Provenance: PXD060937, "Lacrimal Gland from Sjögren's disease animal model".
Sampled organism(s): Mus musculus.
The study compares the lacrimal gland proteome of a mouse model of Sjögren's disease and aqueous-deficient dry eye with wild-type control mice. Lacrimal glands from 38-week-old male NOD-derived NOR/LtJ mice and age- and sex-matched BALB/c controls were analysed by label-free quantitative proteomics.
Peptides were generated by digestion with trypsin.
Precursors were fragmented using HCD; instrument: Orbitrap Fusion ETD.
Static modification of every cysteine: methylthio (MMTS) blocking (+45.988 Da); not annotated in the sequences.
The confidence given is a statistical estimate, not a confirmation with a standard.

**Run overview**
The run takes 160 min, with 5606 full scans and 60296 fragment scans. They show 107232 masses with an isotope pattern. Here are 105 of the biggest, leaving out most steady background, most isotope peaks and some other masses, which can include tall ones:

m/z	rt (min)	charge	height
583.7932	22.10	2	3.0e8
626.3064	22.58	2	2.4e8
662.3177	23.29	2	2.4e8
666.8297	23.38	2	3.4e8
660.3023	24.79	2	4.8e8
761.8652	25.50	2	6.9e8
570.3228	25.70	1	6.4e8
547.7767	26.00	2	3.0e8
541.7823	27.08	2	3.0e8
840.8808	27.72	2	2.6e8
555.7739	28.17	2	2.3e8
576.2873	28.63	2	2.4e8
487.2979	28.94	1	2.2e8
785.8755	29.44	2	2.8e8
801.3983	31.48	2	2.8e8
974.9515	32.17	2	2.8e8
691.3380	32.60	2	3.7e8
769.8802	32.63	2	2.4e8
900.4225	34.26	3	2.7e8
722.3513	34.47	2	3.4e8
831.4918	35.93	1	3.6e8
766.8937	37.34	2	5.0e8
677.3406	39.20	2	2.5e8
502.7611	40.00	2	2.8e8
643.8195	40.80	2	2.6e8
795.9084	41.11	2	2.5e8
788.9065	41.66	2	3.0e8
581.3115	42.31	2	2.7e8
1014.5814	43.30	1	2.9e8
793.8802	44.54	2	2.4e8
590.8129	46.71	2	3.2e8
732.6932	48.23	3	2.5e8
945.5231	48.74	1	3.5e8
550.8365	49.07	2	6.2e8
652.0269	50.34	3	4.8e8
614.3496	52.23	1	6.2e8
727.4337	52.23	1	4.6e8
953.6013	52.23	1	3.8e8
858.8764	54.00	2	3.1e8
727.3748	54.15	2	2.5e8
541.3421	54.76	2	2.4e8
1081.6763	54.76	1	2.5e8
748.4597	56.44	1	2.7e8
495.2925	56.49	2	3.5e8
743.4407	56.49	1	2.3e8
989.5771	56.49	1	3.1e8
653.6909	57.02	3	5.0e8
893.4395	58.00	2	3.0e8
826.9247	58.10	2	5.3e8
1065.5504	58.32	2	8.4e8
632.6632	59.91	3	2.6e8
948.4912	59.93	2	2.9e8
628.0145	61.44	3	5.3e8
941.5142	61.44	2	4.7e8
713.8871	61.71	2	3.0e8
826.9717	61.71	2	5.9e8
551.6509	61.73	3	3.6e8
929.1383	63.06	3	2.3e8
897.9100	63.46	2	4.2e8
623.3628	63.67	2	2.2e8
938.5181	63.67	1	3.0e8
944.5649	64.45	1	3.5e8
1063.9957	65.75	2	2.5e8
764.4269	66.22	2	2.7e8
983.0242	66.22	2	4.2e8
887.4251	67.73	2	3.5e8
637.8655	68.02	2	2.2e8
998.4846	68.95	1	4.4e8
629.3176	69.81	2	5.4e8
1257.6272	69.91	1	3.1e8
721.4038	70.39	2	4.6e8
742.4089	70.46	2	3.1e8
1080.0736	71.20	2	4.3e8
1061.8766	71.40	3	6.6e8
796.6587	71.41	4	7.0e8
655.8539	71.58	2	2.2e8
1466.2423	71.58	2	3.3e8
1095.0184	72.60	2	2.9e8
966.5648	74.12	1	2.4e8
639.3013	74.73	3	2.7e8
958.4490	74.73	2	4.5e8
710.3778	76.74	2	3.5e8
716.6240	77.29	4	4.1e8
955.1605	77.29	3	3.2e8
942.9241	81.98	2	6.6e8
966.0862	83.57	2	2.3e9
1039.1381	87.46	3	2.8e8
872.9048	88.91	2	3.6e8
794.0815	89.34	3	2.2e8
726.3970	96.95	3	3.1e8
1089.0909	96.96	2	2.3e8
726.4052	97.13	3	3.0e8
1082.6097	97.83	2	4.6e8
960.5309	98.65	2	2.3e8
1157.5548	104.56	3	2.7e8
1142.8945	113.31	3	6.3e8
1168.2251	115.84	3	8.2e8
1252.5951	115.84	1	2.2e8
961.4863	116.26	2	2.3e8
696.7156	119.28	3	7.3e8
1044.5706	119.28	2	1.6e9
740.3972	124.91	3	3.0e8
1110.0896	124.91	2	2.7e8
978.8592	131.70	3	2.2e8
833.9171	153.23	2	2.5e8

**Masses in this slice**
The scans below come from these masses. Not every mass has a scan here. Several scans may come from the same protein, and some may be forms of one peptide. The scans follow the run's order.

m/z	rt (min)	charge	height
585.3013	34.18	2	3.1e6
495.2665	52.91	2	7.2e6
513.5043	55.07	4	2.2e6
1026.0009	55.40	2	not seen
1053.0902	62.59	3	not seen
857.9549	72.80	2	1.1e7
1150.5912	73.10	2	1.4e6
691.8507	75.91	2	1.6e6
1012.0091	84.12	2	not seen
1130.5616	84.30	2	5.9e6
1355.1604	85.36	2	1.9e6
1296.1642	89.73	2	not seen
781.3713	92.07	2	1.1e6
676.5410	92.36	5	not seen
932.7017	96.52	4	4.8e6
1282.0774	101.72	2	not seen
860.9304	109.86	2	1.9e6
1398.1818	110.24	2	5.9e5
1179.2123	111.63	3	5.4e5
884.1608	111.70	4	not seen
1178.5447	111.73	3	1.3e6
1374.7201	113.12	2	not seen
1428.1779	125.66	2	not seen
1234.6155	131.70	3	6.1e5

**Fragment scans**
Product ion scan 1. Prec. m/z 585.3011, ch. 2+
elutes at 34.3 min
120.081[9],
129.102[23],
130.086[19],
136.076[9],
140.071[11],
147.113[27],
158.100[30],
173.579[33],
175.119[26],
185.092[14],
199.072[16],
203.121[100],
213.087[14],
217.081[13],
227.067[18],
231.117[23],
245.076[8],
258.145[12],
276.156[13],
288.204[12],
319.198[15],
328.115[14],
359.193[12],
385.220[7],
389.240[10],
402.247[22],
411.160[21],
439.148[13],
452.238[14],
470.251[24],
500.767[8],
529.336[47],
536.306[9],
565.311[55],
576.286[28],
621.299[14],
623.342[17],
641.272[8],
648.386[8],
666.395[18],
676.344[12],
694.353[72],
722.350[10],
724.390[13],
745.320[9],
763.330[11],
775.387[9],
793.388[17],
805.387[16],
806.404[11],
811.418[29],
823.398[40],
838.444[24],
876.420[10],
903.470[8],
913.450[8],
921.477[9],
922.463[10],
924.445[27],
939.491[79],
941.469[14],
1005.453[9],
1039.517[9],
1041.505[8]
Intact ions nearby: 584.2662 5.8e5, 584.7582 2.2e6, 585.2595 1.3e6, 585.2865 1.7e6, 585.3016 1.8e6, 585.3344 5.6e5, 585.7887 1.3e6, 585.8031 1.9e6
Peak identities:
* 147.113 = y1
* 319.198 = y3
* 529.336 = y5
* 666.395 = y6
* 838.444 = y8
* 939.491 = y9
* 470.251 = y9 2+
* 231.117 = b2
* 641.272 = b6
* 129.102 = y1-H2O
* 130.086 = y1-NH3
* 648.386 = y6-H2O
* 921.477 = y9-H2O
* 922.463 = y9-NH3
* 203.121 = a2
* 258.145 = internal-VTG
* 411.160 = internal-TGDH
Potential peptides:
1. MVTGDHPITAK: high

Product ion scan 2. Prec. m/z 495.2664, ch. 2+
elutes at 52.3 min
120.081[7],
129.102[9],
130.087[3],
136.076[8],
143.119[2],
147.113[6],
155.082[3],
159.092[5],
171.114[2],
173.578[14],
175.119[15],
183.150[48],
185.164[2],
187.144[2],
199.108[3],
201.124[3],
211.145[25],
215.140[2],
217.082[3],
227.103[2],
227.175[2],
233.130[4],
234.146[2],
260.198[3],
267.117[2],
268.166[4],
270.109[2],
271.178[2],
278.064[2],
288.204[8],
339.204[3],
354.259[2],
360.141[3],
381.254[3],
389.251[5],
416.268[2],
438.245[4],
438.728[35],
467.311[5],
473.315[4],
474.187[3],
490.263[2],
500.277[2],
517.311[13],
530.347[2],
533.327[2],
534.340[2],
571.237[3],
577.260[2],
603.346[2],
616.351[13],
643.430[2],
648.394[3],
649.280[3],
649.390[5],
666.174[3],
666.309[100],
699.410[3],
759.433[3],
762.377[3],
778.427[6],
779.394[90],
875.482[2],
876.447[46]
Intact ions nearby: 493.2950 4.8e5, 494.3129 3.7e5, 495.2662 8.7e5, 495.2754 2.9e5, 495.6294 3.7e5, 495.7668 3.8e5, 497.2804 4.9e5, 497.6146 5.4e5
Peak identities:
* 175.119 = y1
* 288.204 = y2
* 389.251 = y3
* 517.311 = y4
* 666.309 = y5
* 779.394 = y6
* 876.447 = y7
* 438.728 = y7 2+
* 211.145 = b2
* 271.178 = y2-NH3
* 649.280 = y5-NH3
* 183.150 = a2
* 187.144 = internal-TI-CO
* 215.140 = internal-TI
* 278.064 = internal-CQ
* 360.141 = internal-PLC
Potential peptides:
1. IPLCQTIR: high

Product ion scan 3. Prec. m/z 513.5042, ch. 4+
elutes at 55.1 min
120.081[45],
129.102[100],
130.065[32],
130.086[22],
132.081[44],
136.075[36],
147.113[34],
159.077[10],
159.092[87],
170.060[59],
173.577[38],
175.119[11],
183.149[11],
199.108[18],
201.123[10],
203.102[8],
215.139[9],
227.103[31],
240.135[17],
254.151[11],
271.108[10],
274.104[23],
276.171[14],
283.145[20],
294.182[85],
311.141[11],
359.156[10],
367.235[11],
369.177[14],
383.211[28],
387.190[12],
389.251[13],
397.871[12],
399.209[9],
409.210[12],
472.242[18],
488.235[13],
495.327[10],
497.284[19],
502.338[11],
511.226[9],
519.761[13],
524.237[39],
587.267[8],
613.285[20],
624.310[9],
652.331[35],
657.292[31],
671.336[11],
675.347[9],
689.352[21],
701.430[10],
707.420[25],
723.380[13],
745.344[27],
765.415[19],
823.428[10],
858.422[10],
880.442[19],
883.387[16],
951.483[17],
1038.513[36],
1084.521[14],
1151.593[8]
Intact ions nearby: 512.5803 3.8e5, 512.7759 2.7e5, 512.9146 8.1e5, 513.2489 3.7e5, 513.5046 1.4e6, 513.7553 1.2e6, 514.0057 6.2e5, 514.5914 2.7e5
Peak identities:
* 147.113 = y1
* 294.182 = y2
* 409.210 = y3
* 524.237 = y4
* 652.331 = y5
* 765.415 = y6
* 383.211 = y6 2+
* 880.442 = y7
* 951.483 = y8
* 1038.513 = y9
* 519.761 = y9 2+
* 1151.593 = y10
* 689.352 = y12 2+
* 129.102 = y1-H2O
* 130.086 = y1-NH3
* 276.171 = y2-H2O
* 657.292 = b5-NH3
* 883.387 = b7-NH3
* 159.077 = internal-SA
* 199.108 = internal-EP-CO
* 201.123 = internal-IS
* 227.103 = internal-EP
* 274.104 = internal-SAD
* 359.156 = internal-KDD
* 369.177 = internal-EKE-H2O
* 387.190 = internal-EKE
* 472.242 = internal-DLKD
* 488.235 = internal-TEKE
* 613.285 = internal-PEISAD
* 120.081 = imm F
* 159.092 = imm W
Potential peptides:
1. WTEKEPEISADLKDDFK: high

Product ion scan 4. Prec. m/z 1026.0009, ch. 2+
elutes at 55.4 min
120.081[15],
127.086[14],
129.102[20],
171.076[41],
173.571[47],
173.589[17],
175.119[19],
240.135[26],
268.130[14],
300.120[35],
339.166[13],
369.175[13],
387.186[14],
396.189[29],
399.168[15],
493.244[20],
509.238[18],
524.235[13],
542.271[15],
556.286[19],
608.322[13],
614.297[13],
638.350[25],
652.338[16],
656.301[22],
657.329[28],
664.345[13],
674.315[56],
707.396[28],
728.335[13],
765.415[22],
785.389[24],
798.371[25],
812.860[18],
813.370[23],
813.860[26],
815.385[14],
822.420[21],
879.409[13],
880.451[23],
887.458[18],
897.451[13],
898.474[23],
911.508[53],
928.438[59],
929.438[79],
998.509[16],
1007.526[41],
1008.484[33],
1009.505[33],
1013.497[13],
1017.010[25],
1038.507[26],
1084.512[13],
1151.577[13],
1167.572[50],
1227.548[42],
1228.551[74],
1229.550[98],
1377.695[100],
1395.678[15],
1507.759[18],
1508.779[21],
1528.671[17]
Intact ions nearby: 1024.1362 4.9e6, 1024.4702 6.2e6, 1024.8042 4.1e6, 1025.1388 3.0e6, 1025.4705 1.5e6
The same neutral mass as scan 3, at another charge and at about the same time. The peaks in common include scan 3's y4, y5, y6, y7, y9 and y10.
Peak identities:
* 524.235 = y4
* 652.338 = y5
* 765.415 = y6
* 880.451 = y7
* 1038.507 = y9
* 1151.577 = y10
* 1377.695 = y12
* 674.315 = b5
* 1013.497 = b8
* 879.409 = b15 2+
* 129.102 = y1-H2O
* 399.168 = b3-H2O
* 656.301 = b5-H2O
* 1017.010 = precursor-H2O 2+
* 369.175 = internal-EKE-H2O
* 387.186 = internal-EKE
* 120.081 = imm F
Potential peptides:
1. WTEKEPEISADLKDDFK: high

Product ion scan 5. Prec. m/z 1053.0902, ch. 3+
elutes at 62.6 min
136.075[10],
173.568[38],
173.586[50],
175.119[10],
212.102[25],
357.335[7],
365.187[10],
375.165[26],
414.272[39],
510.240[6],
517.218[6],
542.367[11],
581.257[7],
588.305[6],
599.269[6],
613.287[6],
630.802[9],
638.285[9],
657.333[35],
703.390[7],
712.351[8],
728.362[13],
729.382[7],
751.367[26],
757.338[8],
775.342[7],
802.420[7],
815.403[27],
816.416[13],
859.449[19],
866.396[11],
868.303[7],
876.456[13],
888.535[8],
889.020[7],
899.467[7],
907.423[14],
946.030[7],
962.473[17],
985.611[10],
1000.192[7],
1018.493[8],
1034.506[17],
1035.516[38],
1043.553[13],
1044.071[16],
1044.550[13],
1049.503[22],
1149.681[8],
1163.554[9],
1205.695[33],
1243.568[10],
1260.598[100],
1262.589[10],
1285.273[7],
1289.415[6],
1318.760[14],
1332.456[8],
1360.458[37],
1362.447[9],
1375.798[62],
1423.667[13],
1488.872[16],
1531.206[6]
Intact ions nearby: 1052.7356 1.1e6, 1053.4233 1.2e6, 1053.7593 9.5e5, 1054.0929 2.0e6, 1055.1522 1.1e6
Peak identities:
* 175.119 = y1
* 657.333 = y5
* 815.403 = y7
* 962.473 = y8
* 1049.503 = y9
* 1163.554 = y10
* 1260.598 = y11
* 630.802 = y11 2+
* 1423.667 = y12
* 1289.415 = b12
* 1360.458 = b13
* 1243.568 = y11-NH3
* 1332.456 = a13
* 375.165 = internal-PNY
* 136.075 = imm Y
Potential peptides:
1. DGPMCMHDNQGGAPNYYPNSFSAPEQQR: fairly high

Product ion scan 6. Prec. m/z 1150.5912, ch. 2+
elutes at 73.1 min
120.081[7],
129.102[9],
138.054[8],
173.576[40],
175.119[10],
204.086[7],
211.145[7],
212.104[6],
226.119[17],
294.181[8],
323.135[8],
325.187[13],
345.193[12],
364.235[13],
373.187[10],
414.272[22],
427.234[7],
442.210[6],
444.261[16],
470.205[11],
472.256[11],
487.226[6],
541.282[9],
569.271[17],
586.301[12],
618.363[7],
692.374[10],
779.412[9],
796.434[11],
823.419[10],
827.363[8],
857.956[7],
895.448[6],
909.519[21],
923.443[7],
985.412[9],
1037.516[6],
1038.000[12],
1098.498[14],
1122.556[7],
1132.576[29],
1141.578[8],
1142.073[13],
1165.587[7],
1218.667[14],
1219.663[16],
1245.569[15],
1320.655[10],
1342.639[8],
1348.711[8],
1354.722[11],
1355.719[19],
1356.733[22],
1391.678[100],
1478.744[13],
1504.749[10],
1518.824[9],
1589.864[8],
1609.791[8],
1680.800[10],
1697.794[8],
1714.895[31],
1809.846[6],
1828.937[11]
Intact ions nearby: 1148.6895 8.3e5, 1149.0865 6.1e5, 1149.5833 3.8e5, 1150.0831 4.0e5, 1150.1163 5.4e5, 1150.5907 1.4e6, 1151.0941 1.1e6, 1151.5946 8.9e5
Peak identities:
* 294.181 = y2
* 923.443 = y7
* 1165.587 = y9
* 1391.678 = y11
* 1504.749 = y12
* 1714.895 = y14
* 857.956 = y14 2+
* 1828.937 = y15
* 226.119 = b3
* 373.187 = b4
* 472.256 = b5
* 586.301 = b6
* 796.434 = b8
* 909.519 = b9
* 129.102 = y1-H2O
* 569.271 = b6-NH3
* 779.412 = b8-NH3
* 345.193 = a4
* 444.261 = a5
* 1141.578 = precursor-H2O 2+
* 1142.073 = precursor-NH3 2+
* 325.187 = internal-NPL
* 120.081 = imm F
Potential peptides:
1. GPAFVNPLIPENKEEEELFK: fairly high

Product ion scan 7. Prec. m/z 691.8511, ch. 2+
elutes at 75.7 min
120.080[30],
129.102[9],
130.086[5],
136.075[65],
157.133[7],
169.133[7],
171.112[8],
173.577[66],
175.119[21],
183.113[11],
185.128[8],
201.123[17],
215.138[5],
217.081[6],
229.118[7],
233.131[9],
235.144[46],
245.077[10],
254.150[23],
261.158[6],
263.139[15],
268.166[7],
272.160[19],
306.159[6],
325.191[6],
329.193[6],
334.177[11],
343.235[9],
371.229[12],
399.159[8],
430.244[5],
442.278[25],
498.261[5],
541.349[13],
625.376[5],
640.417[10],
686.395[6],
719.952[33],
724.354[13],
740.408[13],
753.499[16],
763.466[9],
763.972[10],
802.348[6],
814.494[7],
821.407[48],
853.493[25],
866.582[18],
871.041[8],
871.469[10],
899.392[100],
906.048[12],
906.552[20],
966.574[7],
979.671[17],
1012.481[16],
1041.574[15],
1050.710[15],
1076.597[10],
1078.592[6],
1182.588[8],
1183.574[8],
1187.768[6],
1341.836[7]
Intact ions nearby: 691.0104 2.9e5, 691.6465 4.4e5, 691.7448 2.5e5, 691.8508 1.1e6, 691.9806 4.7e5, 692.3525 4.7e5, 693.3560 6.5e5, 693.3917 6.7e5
Peak identities:
* 175.119 = y1
* 802.348 = y6
* 899.392 = y7
* 1012.481 = y8
* 1182.588 = y10
* 201.123 = b2
* 272.160 = b3
* 371.229 = b4
* 183.113 = b2-H2O
* 254.150 = b3-H2O
* 343.235 = a4
* 120.080 = imm F
* 136.075 = imm Y
Potential peptides:
1. VTAVIPCFPYAR: high
Likely interfering peptide: YVALTSPGPHALLLVVPLGR (3+, m/z 691.75): b2 263.139, b3 334.177, y4 442.278, y5 541.349, y6 640.417, y7 753.499, y8 866.582, y9 979.671, y10 1050.710, y11 1187.768, y13 1341.836

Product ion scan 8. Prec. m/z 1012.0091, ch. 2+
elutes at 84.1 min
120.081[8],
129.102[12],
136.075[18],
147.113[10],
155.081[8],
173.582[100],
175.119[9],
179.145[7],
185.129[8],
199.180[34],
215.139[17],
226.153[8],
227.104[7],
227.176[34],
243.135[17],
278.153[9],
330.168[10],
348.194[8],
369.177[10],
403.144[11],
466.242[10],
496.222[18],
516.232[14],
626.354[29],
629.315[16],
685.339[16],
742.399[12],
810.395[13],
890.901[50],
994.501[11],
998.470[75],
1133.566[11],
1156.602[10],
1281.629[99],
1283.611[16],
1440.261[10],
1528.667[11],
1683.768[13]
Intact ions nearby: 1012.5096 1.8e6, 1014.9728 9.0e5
Peak identities:
* 147.113 = y1
* 496.222 = y4
* 998.470 = y8
* 1281.629 = y11
* 1683.768 = y15
* 227.176 = b2
* 742.399 = b7
* 129.102 = y1-H2O
* 199.180 = a2
* 227.104 = internal-EP
* 330.168 = internal-IDT
* 403.144 = internal-DTGE
* 136.075 = imm Y
Potential peptides:
1. ILIDTGEPSVPEYISCLK: fairly high

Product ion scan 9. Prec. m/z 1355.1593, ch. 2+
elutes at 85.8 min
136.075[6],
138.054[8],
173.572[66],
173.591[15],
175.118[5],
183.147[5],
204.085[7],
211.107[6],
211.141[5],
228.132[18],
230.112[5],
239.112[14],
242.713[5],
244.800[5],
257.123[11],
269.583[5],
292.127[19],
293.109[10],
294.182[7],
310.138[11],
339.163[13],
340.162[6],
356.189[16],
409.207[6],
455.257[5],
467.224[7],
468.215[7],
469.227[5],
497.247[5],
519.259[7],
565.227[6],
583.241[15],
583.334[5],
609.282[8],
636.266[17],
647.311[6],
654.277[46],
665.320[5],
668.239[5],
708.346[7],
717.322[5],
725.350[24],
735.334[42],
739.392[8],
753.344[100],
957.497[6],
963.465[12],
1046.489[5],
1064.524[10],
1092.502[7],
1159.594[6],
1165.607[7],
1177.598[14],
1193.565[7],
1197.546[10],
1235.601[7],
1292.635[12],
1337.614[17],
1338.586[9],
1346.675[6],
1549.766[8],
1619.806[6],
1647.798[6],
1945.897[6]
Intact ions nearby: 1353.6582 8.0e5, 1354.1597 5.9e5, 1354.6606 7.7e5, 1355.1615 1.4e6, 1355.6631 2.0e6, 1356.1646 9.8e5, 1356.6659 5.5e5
Peak identities:
* 310.138 = y2
* 409.207 = y3
* 665.320 = y5
* 239.112 = b2
* 340.162 = b3
* 468.215 = b4
* 583.241 = b5
* 654.277 = b6
* 753.344 = b7
* 963.465 = b9
* 1064.524 = b10
* 1177.598 = b11
* 1945.897 = b18
* 292.127 = y2-H2O
* 293.109 = y2-NH3
* 565.227 = b5-H2O
* 636.266 = b6-H2O
* 735.334 = b7-H2O
* 1159.594 = b11-H2O
* 725.350 = a7
* 183.147 = internal-PL-CO
* 211.141 = internal-PL
* 228.132 = internal-VQ
* 230.112 = internal-TQ
* 257.123 = internal-QQ
* 356.189 = internal-VQQ
* 455.257 = internal-VQQV
* 136.075 = imm Y
Potential peptides:
1. THTQDAVPLTLGQEFSGYVQQVQY: high

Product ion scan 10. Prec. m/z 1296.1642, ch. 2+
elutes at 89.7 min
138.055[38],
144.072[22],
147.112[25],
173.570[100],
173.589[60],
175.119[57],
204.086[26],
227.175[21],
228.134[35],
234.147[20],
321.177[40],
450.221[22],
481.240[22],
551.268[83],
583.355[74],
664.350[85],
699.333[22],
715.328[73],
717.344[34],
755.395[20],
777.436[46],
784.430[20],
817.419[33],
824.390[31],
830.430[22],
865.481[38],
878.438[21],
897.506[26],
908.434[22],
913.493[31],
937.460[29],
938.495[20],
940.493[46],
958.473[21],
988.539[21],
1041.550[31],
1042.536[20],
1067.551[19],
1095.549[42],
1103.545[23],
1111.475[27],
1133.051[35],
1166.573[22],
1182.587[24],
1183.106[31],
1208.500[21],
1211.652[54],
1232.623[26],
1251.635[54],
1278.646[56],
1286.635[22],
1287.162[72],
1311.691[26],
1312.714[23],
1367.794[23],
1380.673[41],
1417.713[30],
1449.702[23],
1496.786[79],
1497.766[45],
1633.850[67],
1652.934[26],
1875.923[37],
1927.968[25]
Peak identities:
* 147.112 = y1
* 234.147 = y2
* 321.177 = y3
* 450.221 = y4
* 551.268 = y5
* 664.350 = y6
* 777.436 = y7
* 940.493 = y8
* 1041.550 = y9
* 1211.652 = y11
* 1496.786 = y14
* 1633.850 = y15
* 817.419 = y15 2+
* 988.539 = y18 2+
* 1133.051 = y21 2+
* 1182.587 = y22 2+
* 228.134 = b2
* 717.344 = b7
* 830.430 = b8
* 958.473 = b9
* 1095.549 = b10
* 1251.635 = b12
* 1380.673 = b13
* 1927.968 = b18
* 699.333 = b7-H2O
* 1067.551 = a10
* 1287.162 = precursor-H2O 2+
* 227.175 = internal-LL
Potential peptides:
1. LNVSSDTIQHGVEGLTYLLTESSK: high

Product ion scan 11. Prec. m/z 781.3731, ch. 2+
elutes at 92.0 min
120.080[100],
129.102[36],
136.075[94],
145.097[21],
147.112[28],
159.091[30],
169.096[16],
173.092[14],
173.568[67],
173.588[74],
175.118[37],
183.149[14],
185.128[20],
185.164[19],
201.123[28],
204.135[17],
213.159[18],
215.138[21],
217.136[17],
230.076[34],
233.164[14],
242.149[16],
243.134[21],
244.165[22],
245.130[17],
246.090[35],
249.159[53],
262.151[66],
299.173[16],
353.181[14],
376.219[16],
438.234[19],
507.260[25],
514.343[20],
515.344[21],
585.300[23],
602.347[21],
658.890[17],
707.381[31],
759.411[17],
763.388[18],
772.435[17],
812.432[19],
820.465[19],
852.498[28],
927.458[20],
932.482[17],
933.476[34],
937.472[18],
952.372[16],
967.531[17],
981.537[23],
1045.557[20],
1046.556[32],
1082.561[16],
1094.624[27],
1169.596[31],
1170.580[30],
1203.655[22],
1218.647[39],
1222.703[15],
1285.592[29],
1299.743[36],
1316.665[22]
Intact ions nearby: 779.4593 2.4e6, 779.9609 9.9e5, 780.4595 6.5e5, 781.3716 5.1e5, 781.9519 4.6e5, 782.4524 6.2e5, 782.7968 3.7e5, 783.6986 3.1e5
Peak identities:
* 147.112 = y1
* 376.219 = y3
* 507.260 = y4
* 707.381 = y6
* 820.465 = y7
* 967.531 = y8
* 1082.561 = y9
* 1169.596 = y10
* 585.300 = y10 2+
* 1316.665 = y11
* 246.090 = b2
* 129.102 = y1-H2O
* 120.080 = imm F
Potential peptides:
1. MNFSDFLTVMTQK: high

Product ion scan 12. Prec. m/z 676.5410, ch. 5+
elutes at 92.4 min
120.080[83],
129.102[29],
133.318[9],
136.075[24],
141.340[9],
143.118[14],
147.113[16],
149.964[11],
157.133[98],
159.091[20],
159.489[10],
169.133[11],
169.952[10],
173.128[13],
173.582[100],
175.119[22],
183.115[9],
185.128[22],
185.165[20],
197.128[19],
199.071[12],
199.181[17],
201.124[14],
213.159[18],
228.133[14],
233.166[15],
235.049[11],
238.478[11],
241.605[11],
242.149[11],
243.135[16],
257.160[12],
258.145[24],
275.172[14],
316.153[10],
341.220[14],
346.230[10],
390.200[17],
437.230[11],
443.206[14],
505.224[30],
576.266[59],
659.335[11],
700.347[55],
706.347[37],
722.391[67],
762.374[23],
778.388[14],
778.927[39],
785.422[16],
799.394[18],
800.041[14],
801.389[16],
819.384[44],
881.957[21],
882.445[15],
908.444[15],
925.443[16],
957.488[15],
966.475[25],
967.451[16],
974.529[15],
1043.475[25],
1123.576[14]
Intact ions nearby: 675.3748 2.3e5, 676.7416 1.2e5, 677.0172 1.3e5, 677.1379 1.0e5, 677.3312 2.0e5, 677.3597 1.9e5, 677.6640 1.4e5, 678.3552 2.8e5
Peak identities:
* 147.113 = y1
* 275.172 = y2
* 390.200 = y3
* 505.224 = y4
* 576.266 = y5
* 762.374 = y7
* 819.384 = y8
* 799.394 = y21 3+
* 185.128 = b2
* 129.102 = y1-H2O
* 257.160 = y2-H2O
* 258.145 = y2-NH3
* 157.133 = a2
* 437.230 = internal-WHL
* 443.206 = internal-FTGH
* 120.080 = imm F
* 159.091 = imm W
Potential peptides:
1. AIFTGHSAVVEDVAWHLLHESLFGSVADDQK: fairly high

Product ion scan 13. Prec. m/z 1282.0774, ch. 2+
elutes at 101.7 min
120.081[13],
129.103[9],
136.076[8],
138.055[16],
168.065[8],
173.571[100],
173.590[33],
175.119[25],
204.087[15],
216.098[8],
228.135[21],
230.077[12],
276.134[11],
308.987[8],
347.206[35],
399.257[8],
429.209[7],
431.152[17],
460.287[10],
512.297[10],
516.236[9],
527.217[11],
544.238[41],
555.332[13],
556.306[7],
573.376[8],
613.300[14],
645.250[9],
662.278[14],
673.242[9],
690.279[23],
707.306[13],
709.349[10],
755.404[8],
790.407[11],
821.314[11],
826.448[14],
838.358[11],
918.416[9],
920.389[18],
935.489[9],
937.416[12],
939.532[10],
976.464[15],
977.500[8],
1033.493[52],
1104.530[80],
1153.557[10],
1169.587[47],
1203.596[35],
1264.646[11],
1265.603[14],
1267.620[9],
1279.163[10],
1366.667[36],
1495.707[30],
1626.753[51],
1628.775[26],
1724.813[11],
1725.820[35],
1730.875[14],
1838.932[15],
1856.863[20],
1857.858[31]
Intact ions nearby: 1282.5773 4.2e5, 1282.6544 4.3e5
Peak identities:
* 175.119 = y1
* 512.297 = y4
* 790.407 = y6
* 976.464 = y8
* 1033.493 = y9
* 1104.530 = y10
* 1203.596 = y11
* 1366.667 = y12
* 1495.707 = y13
* 1626.753 = y14
* 1725.820 = y15
* 1856.863 = y16
* 230.077 = b2
* 431.152 = b4
* 544.238 = b5
* 707.306 = b6
* 937.416 = b8
* 527.217 = b5-NH3
* 690.279 = b6-NH3
* 821.314 = b7-NH3
* 920.389 = b8-NH3
* 228.135 = internal-NL
* 429.209 = internal-NSNL
* 120.081 = imm F
* 136.076 = imm Y
* 1857.858 = y16 M+1
Potential peptides:
1. DNSNLYMVMEYVAGGEMFSHLR: high

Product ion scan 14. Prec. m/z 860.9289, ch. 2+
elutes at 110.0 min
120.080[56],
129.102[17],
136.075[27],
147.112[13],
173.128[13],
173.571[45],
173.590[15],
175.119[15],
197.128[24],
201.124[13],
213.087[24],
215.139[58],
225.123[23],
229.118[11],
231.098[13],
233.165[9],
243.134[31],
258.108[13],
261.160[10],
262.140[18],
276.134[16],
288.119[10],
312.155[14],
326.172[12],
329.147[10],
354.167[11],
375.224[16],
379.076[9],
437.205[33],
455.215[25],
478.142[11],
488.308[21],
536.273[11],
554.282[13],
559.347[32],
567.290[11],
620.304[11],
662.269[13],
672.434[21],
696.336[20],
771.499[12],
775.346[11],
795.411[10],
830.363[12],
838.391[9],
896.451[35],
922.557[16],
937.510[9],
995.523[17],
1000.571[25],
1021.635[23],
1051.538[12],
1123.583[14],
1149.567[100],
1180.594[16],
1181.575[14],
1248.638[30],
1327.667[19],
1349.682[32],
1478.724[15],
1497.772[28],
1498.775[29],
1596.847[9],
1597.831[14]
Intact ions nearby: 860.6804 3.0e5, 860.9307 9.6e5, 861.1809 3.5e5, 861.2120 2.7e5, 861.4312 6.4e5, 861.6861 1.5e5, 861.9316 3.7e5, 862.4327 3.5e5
Peak identities:
* 147.112 = y1
* 262.140 = y2
* 375.224 = y3
* 488.308 = y4
* 559.347 = y5
* 672.434 = y6
* 771.499 = y7
* 1000.571 = y9
* 1149.567 = y10
* 1248.638 = y11
* 1349.682 = y12
* 1478.724 = y13
* 243.134 = b2
* 129.102 = y1-H2O
* 225.123 = b2-H2O
* 354.167 = b3-H2O
* 455.215 = b4-H2O
* 554.282 = b5-H2O
* 215.139 = a2
* 329.147 = internal-NDV
* 379.076 = internal-CND
* 478.142 = internal-VCND
Potential peptides:
1. ELETVCNDVLALLDK: high

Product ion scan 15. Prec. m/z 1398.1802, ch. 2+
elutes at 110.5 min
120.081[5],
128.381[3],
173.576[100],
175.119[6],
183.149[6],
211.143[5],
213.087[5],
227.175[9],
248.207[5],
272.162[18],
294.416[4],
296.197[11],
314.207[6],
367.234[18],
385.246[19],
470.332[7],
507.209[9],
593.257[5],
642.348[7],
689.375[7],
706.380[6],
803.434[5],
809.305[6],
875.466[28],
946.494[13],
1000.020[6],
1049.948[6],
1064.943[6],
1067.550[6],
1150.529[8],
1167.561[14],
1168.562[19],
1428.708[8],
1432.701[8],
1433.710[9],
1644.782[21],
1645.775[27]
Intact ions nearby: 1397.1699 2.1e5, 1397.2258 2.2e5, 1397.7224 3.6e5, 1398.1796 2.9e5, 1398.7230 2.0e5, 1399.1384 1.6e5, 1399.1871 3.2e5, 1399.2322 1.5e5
Peak identities:
* 175.119 = y1
* 875.466 = y7
* 946.494 = y8
* 1432.701 = y12
* 1644.782 = y14
* 227.175 = b2
* 314.207 = b3
* 385.246 = b4
* 296.197 = b3-H2O
* 367.234 = b4-H2O
* 1645.775 = b15-H2O
* 272.162 = internal-LSA
* 507.209 = internal-PLFC
* 120.081 = imm F
* 1433.710 = y12 M+1
Potential peptides:
1. LLSAIPLFCFPDGNEWAPLTEYPR: fairly high

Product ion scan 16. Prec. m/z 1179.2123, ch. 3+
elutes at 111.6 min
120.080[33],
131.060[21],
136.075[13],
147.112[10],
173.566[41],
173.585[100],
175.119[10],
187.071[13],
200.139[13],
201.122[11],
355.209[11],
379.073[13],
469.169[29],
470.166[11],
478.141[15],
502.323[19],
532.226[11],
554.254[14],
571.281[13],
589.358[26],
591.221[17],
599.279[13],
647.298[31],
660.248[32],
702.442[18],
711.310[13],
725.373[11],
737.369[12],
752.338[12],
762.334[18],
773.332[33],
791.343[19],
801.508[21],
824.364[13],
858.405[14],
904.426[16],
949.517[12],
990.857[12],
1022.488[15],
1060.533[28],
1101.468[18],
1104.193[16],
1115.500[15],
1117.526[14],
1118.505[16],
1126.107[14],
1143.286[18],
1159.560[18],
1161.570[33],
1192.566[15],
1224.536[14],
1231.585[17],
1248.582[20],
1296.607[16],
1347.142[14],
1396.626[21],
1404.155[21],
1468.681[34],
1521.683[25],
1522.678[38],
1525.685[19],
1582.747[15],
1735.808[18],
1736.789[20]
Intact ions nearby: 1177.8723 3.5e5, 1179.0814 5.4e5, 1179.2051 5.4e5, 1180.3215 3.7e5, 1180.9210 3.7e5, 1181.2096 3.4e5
Peak identities:
* 147.112 = y1
* 647.298 = y5
* 762.334 = y6
* 1117.526 = y9
* 1248.582 = y10
* 1521.683 = y13
* 1735.808 = y15
* 1159.560 = y20 2+
* 599.279 = b7
* 752.338 = y13-H2O 2+
* 469.169 = b6-NH3
* 824.364 = b9-H2O
* 571.281 = a7
* 120.080 = imm F
* 1522.678 = y13 M+1
Potential peptides:
1. GGAGENLENTMAAFQHAVTIGTDMLELDCHITK selected as M+2: medium
2. GGAGENLEN(+0.98)TMAAFQHAVTIGTDMLELDCHITK selected as M+1: very low
3. GGAGENLENTMAAFQ(+0.98)HAVTIGTDMLELDCHITK selected as M+1: very low
The 1 Da shift has two readings: isotope or deamidation.

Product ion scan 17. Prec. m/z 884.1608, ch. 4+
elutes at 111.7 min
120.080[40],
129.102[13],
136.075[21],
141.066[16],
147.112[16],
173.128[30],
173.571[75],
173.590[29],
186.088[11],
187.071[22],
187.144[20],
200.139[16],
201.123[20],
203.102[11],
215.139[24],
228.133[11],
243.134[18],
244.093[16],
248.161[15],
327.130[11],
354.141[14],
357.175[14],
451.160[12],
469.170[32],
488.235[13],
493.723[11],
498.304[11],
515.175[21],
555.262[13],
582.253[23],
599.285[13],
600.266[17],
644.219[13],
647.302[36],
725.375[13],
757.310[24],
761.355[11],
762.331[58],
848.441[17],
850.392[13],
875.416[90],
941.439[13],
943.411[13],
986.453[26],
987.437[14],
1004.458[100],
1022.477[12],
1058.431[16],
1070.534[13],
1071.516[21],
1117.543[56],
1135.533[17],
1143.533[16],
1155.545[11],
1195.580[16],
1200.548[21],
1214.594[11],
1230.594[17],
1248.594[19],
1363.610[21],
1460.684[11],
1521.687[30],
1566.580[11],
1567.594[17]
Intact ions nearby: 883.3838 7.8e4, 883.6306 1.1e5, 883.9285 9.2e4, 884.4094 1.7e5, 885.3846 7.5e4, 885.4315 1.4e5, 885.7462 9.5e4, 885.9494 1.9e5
Peak identities:
* 147.112 = y1
* 248.161 = y2
* 498.304 = y4
* 647.302 = y5
* 762.331 = y6
* 875.416 = y7
* 1004.458 = y8
* 1117.543 = y9
* 1248.594 = y10
* 1521.687 = y13
* 761.355 = y13 2+
* 1230.594 = y22 2+
* 186.088 = b3
* 599.285 = b7
* 943.411 = b10
* 1363.610 = b14
* 850.392 = b17 2+
* 1143.533 = b23 2+
* 129.102 = y1-H2O
* 986.453 = y8-H2O
* 987.437 = y8-NH3
* 493.723 = y8-H2O 2+
* 354.141 = b5-H2O
* 469.170 = b6-NH3
* 582.253 = b7-NH3
* 941.439 = b19-H2O 2+
* 1200.548 = b24-NH3 2+
* 173.128 = internal-VT-CO
* 187.071 = internal-GE
* 187.144 = internal-TI-CO
* 200.139 = internal-NL-CO
* 201.123 = internal-VT
* 215.139 = internal-TI
* 228.133 = internal-NL
* 243.134 = internal-LE
* 244.093 = internal-EN
* 515.175 = internal-LDCH
* 120.080 = imm F
Potential peptides:
1. GGAGENLENTMAAFQHAVTIGTDMLELDCHITK: high

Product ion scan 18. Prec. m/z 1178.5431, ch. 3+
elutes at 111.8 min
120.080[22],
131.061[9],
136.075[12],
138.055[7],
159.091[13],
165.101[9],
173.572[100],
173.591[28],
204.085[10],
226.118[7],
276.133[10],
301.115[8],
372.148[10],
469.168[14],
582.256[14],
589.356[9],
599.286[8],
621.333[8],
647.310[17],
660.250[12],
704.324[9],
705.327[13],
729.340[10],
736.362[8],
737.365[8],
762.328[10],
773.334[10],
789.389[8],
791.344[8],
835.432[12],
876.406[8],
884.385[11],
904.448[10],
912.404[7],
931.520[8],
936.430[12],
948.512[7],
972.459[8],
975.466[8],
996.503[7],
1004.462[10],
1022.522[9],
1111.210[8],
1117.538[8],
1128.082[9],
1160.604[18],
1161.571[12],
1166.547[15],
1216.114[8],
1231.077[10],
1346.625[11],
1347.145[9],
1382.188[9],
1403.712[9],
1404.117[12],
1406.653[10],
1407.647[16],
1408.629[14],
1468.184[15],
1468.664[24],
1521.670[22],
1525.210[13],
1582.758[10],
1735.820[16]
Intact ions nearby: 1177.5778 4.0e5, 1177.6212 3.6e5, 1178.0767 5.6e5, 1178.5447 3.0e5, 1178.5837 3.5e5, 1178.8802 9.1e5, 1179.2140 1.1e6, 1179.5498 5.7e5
The same neutral mass as scan 17, in a different charge state and at about the same time. The peaks in common include scan 17's b7, y5, y6, y8, y9 and y13.
Peak identities:
* 647.310 = y5
* 762.328 = y6
* 1004.462 = y8
* 1117.538 = y9
* 1521.670 = y13
* 1735.820 = y15
* 1346.625 = y24 2+
* 1468.184 = y26 2+
* 372.148 = b5
* 599.286 = b7
* 469.168 = b6-NH3
* 582.256 = b7-NH3
* 301.115 = internal-GEN
* 120.080 = imm F
Potential peptides:
1. GGAGENLENTMAAFQHAVTIGTDMLELDCHITK: fairly high

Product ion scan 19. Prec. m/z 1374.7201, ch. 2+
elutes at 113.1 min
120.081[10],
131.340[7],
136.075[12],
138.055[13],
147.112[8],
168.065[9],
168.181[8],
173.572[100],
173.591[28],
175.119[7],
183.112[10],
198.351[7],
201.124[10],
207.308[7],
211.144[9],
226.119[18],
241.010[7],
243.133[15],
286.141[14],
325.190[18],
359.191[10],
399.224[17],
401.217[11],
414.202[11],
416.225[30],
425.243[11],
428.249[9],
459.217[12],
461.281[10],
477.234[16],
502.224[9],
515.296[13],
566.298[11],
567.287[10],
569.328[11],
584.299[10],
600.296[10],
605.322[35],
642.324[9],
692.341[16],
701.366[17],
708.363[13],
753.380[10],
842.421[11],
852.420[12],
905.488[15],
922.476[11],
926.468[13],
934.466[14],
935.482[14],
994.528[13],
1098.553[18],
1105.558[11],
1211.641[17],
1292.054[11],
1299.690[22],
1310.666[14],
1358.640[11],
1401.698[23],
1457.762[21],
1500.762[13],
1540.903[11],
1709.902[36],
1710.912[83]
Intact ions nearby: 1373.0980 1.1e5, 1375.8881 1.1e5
Peak identities:
* 147.112 = y1
* 605.322 = y5
* 692.341 = y6
* 934.466 = y8
* 1709.902 = y15
* 286.141 = b3
* 569.328 = b6
* 926.468 = b10
* 852.420 = b9-NH3
* 120.081 = imm F
* 136.075 = imm Y
Potential peptides:
1. VAN(+0.98)GLLGDQGLPGVFVLYELSPMMVK: fairly high

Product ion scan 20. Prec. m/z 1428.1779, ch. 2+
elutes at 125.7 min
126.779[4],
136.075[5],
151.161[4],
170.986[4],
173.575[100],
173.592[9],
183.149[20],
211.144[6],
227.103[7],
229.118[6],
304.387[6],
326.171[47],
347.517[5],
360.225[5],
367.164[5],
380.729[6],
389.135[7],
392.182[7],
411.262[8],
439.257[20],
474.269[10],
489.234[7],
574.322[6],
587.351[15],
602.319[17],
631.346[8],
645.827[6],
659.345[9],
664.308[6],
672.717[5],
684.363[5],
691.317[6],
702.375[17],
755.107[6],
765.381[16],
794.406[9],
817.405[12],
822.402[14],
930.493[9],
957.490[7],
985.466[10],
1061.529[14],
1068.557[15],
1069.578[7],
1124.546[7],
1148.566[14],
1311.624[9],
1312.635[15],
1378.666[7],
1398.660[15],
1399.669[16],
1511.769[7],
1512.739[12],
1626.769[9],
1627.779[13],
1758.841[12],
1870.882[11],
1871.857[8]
Peak identities:
* 360.225 = y3
* 474.269 = y4
* 587.351 = y5
* 702.375 = y6
* 817.405 = y7
* 930.493 = y8
* 1061.529 = y9
* 1148.566 = y10
* 1311.624 = y11
* 1398.660 = y12
* 1626.769 = y14
* 1870.882 = y16
* 1399.669 = y23 2+
* 659.345 = b6
* 822.402 = b7
* 985.466 = b8
* 684.363 = y6-H2O
* 691.317 = y12-NH3 2+
* 631.346 = a6
* 794.406 = a7
* 326.171 = internal-PID
* 392.182 = internal-DLY
* 439.257 = internal-PIDL
* 489.234 = internal-YPID
* 602.319 = internal-PIDLY
* 765.381 = internal-PIDLYY
* 136.075 = imm Y
* 1627.779 = y14 M+1
Potential peptides:
1. GYPIDLYYLMDLSYSMLDDLNNVK: high

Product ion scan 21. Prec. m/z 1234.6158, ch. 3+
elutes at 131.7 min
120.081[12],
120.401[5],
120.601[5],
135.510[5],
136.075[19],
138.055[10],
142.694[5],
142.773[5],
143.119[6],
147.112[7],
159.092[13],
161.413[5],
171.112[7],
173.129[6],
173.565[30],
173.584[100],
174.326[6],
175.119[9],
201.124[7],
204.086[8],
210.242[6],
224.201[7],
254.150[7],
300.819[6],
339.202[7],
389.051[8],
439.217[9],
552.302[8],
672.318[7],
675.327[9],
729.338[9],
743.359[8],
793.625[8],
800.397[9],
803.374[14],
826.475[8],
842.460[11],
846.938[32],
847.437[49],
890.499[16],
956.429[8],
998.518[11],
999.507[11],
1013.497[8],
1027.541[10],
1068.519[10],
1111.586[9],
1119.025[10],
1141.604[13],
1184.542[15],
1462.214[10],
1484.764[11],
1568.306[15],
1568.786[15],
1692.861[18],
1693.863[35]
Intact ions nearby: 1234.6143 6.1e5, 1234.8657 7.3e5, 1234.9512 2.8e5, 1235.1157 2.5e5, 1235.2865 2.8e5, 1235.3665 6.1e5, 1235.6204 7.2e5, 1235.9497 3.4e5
Peak identities:
* 147.112 = y1
* 439.217 = y3
* 552.302 = y4
* 890.499 = y7
* 1692.861 = y14
* 846.938 = y14 2+
* 171.112 = b2
* 729.338 = b6
* 998.518 = b9
* 1111.586 = b10
* 143.119 = a2
* 339.202 = internal-QPI
* 120.081 = imm F
* 136.075 = imm Y
* 159.092 = imm W
* 847.437 = y14 2+ M+1
* 1693.863 = y14 M+1
Potential peptides:
1. AVDWWALGVLIYEMAAGYPPFFADQPIQIYEK: fairly high

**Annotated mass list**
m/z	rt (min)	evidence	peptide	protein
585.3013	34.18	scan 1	MVTGDHPITAK	Atp1a1 (or a close relative)
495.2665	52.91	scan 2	IPLCQTIR	Esp18
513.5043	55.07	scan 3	WTEKEPEISADLKDDFK	Esp18
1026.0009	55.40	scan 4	WTEKEPEISADLKDDFK	Esp18
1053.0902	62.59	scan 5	DGPMCMHDNQGGAPNYYPNSFSAPEQQR	Cat
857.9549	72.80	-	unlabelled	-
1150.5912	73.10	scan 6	GPAFVNPLIPENKEEEELFK	Acot9
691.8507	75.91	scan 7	VTAVIPCFPYAR	Prps1 (or a close relative)
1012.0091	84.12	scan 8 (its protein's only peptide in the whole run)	ILIDTGEPSVPEYISCLK	Lactb2 (rests on one peptide)
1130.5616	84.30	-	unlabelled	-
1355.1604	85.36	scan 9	THTQDAVPLTLGQEFSGYVQQVQY	Fh
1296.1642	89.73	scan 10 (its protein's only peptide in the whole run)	LNVSSDTIQHGVEGLTYLLTESSK	Commd2 (rests on one peptide)
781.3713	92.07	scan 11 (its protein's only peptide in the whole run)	MNFSDFLTVMTQK	Cetn2 (rests on one peptide)
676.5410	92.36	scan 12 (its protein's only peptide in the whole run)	AIFTGHSAVVEDVAWHLLHESLFGSVADDQK	Rbbp7 (rests on one peptide)
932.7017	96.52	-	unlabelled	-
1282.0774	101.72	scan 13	DNSNLYMVMEYVAGGEMFSHLR	Prkaca
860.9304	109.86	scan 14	ELETVCNDVLALLDK	Ywhah
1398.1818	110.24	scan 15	LLSAIPLFCFPDGNEWAPLTEYPR	Dennd2d
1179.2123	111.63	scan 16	GGAGENLENTMAAFQHAVTIGTDMLELDCHITK selected as M+2 (uncertain)	Gdpd1
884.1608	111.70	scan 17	GGAGENLENTMAAFQHAVTIGTDMLELDCHITK	Gdpd1
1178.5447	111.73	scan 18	GGAGENLENTMAAFQHAVTIGTDMLELDCHITK	Gdpd1
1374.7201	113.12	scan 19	VAN(+0.98)GLLGDQGLPGVFVLYELSPMMVK	Ergic3
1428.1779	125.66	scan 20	GYPIDLYYLMDLSYSMLDDLNNVK	Itgb2
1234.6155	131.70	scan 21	AVDWWALGVLIYEMAAGYPPFFADQPIQIYEK	Prkaca (or a close relative)

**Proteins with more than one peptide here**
- Scans 2, 3 and 4: 2 peptides of Exocrine gland secreted peptide 18 (Esp18, A8R0V1). These scans cover residues 27-51 of its 91 residues.
- Scans 13 and 21: 2 peptides of cAMP-dependent protein kinase catalytic subunit alpha (Prkaca, P05132). These scans cover residues 113-134 and 219-250 of its 351 residues. 1 of the peptides could also come from a close relative.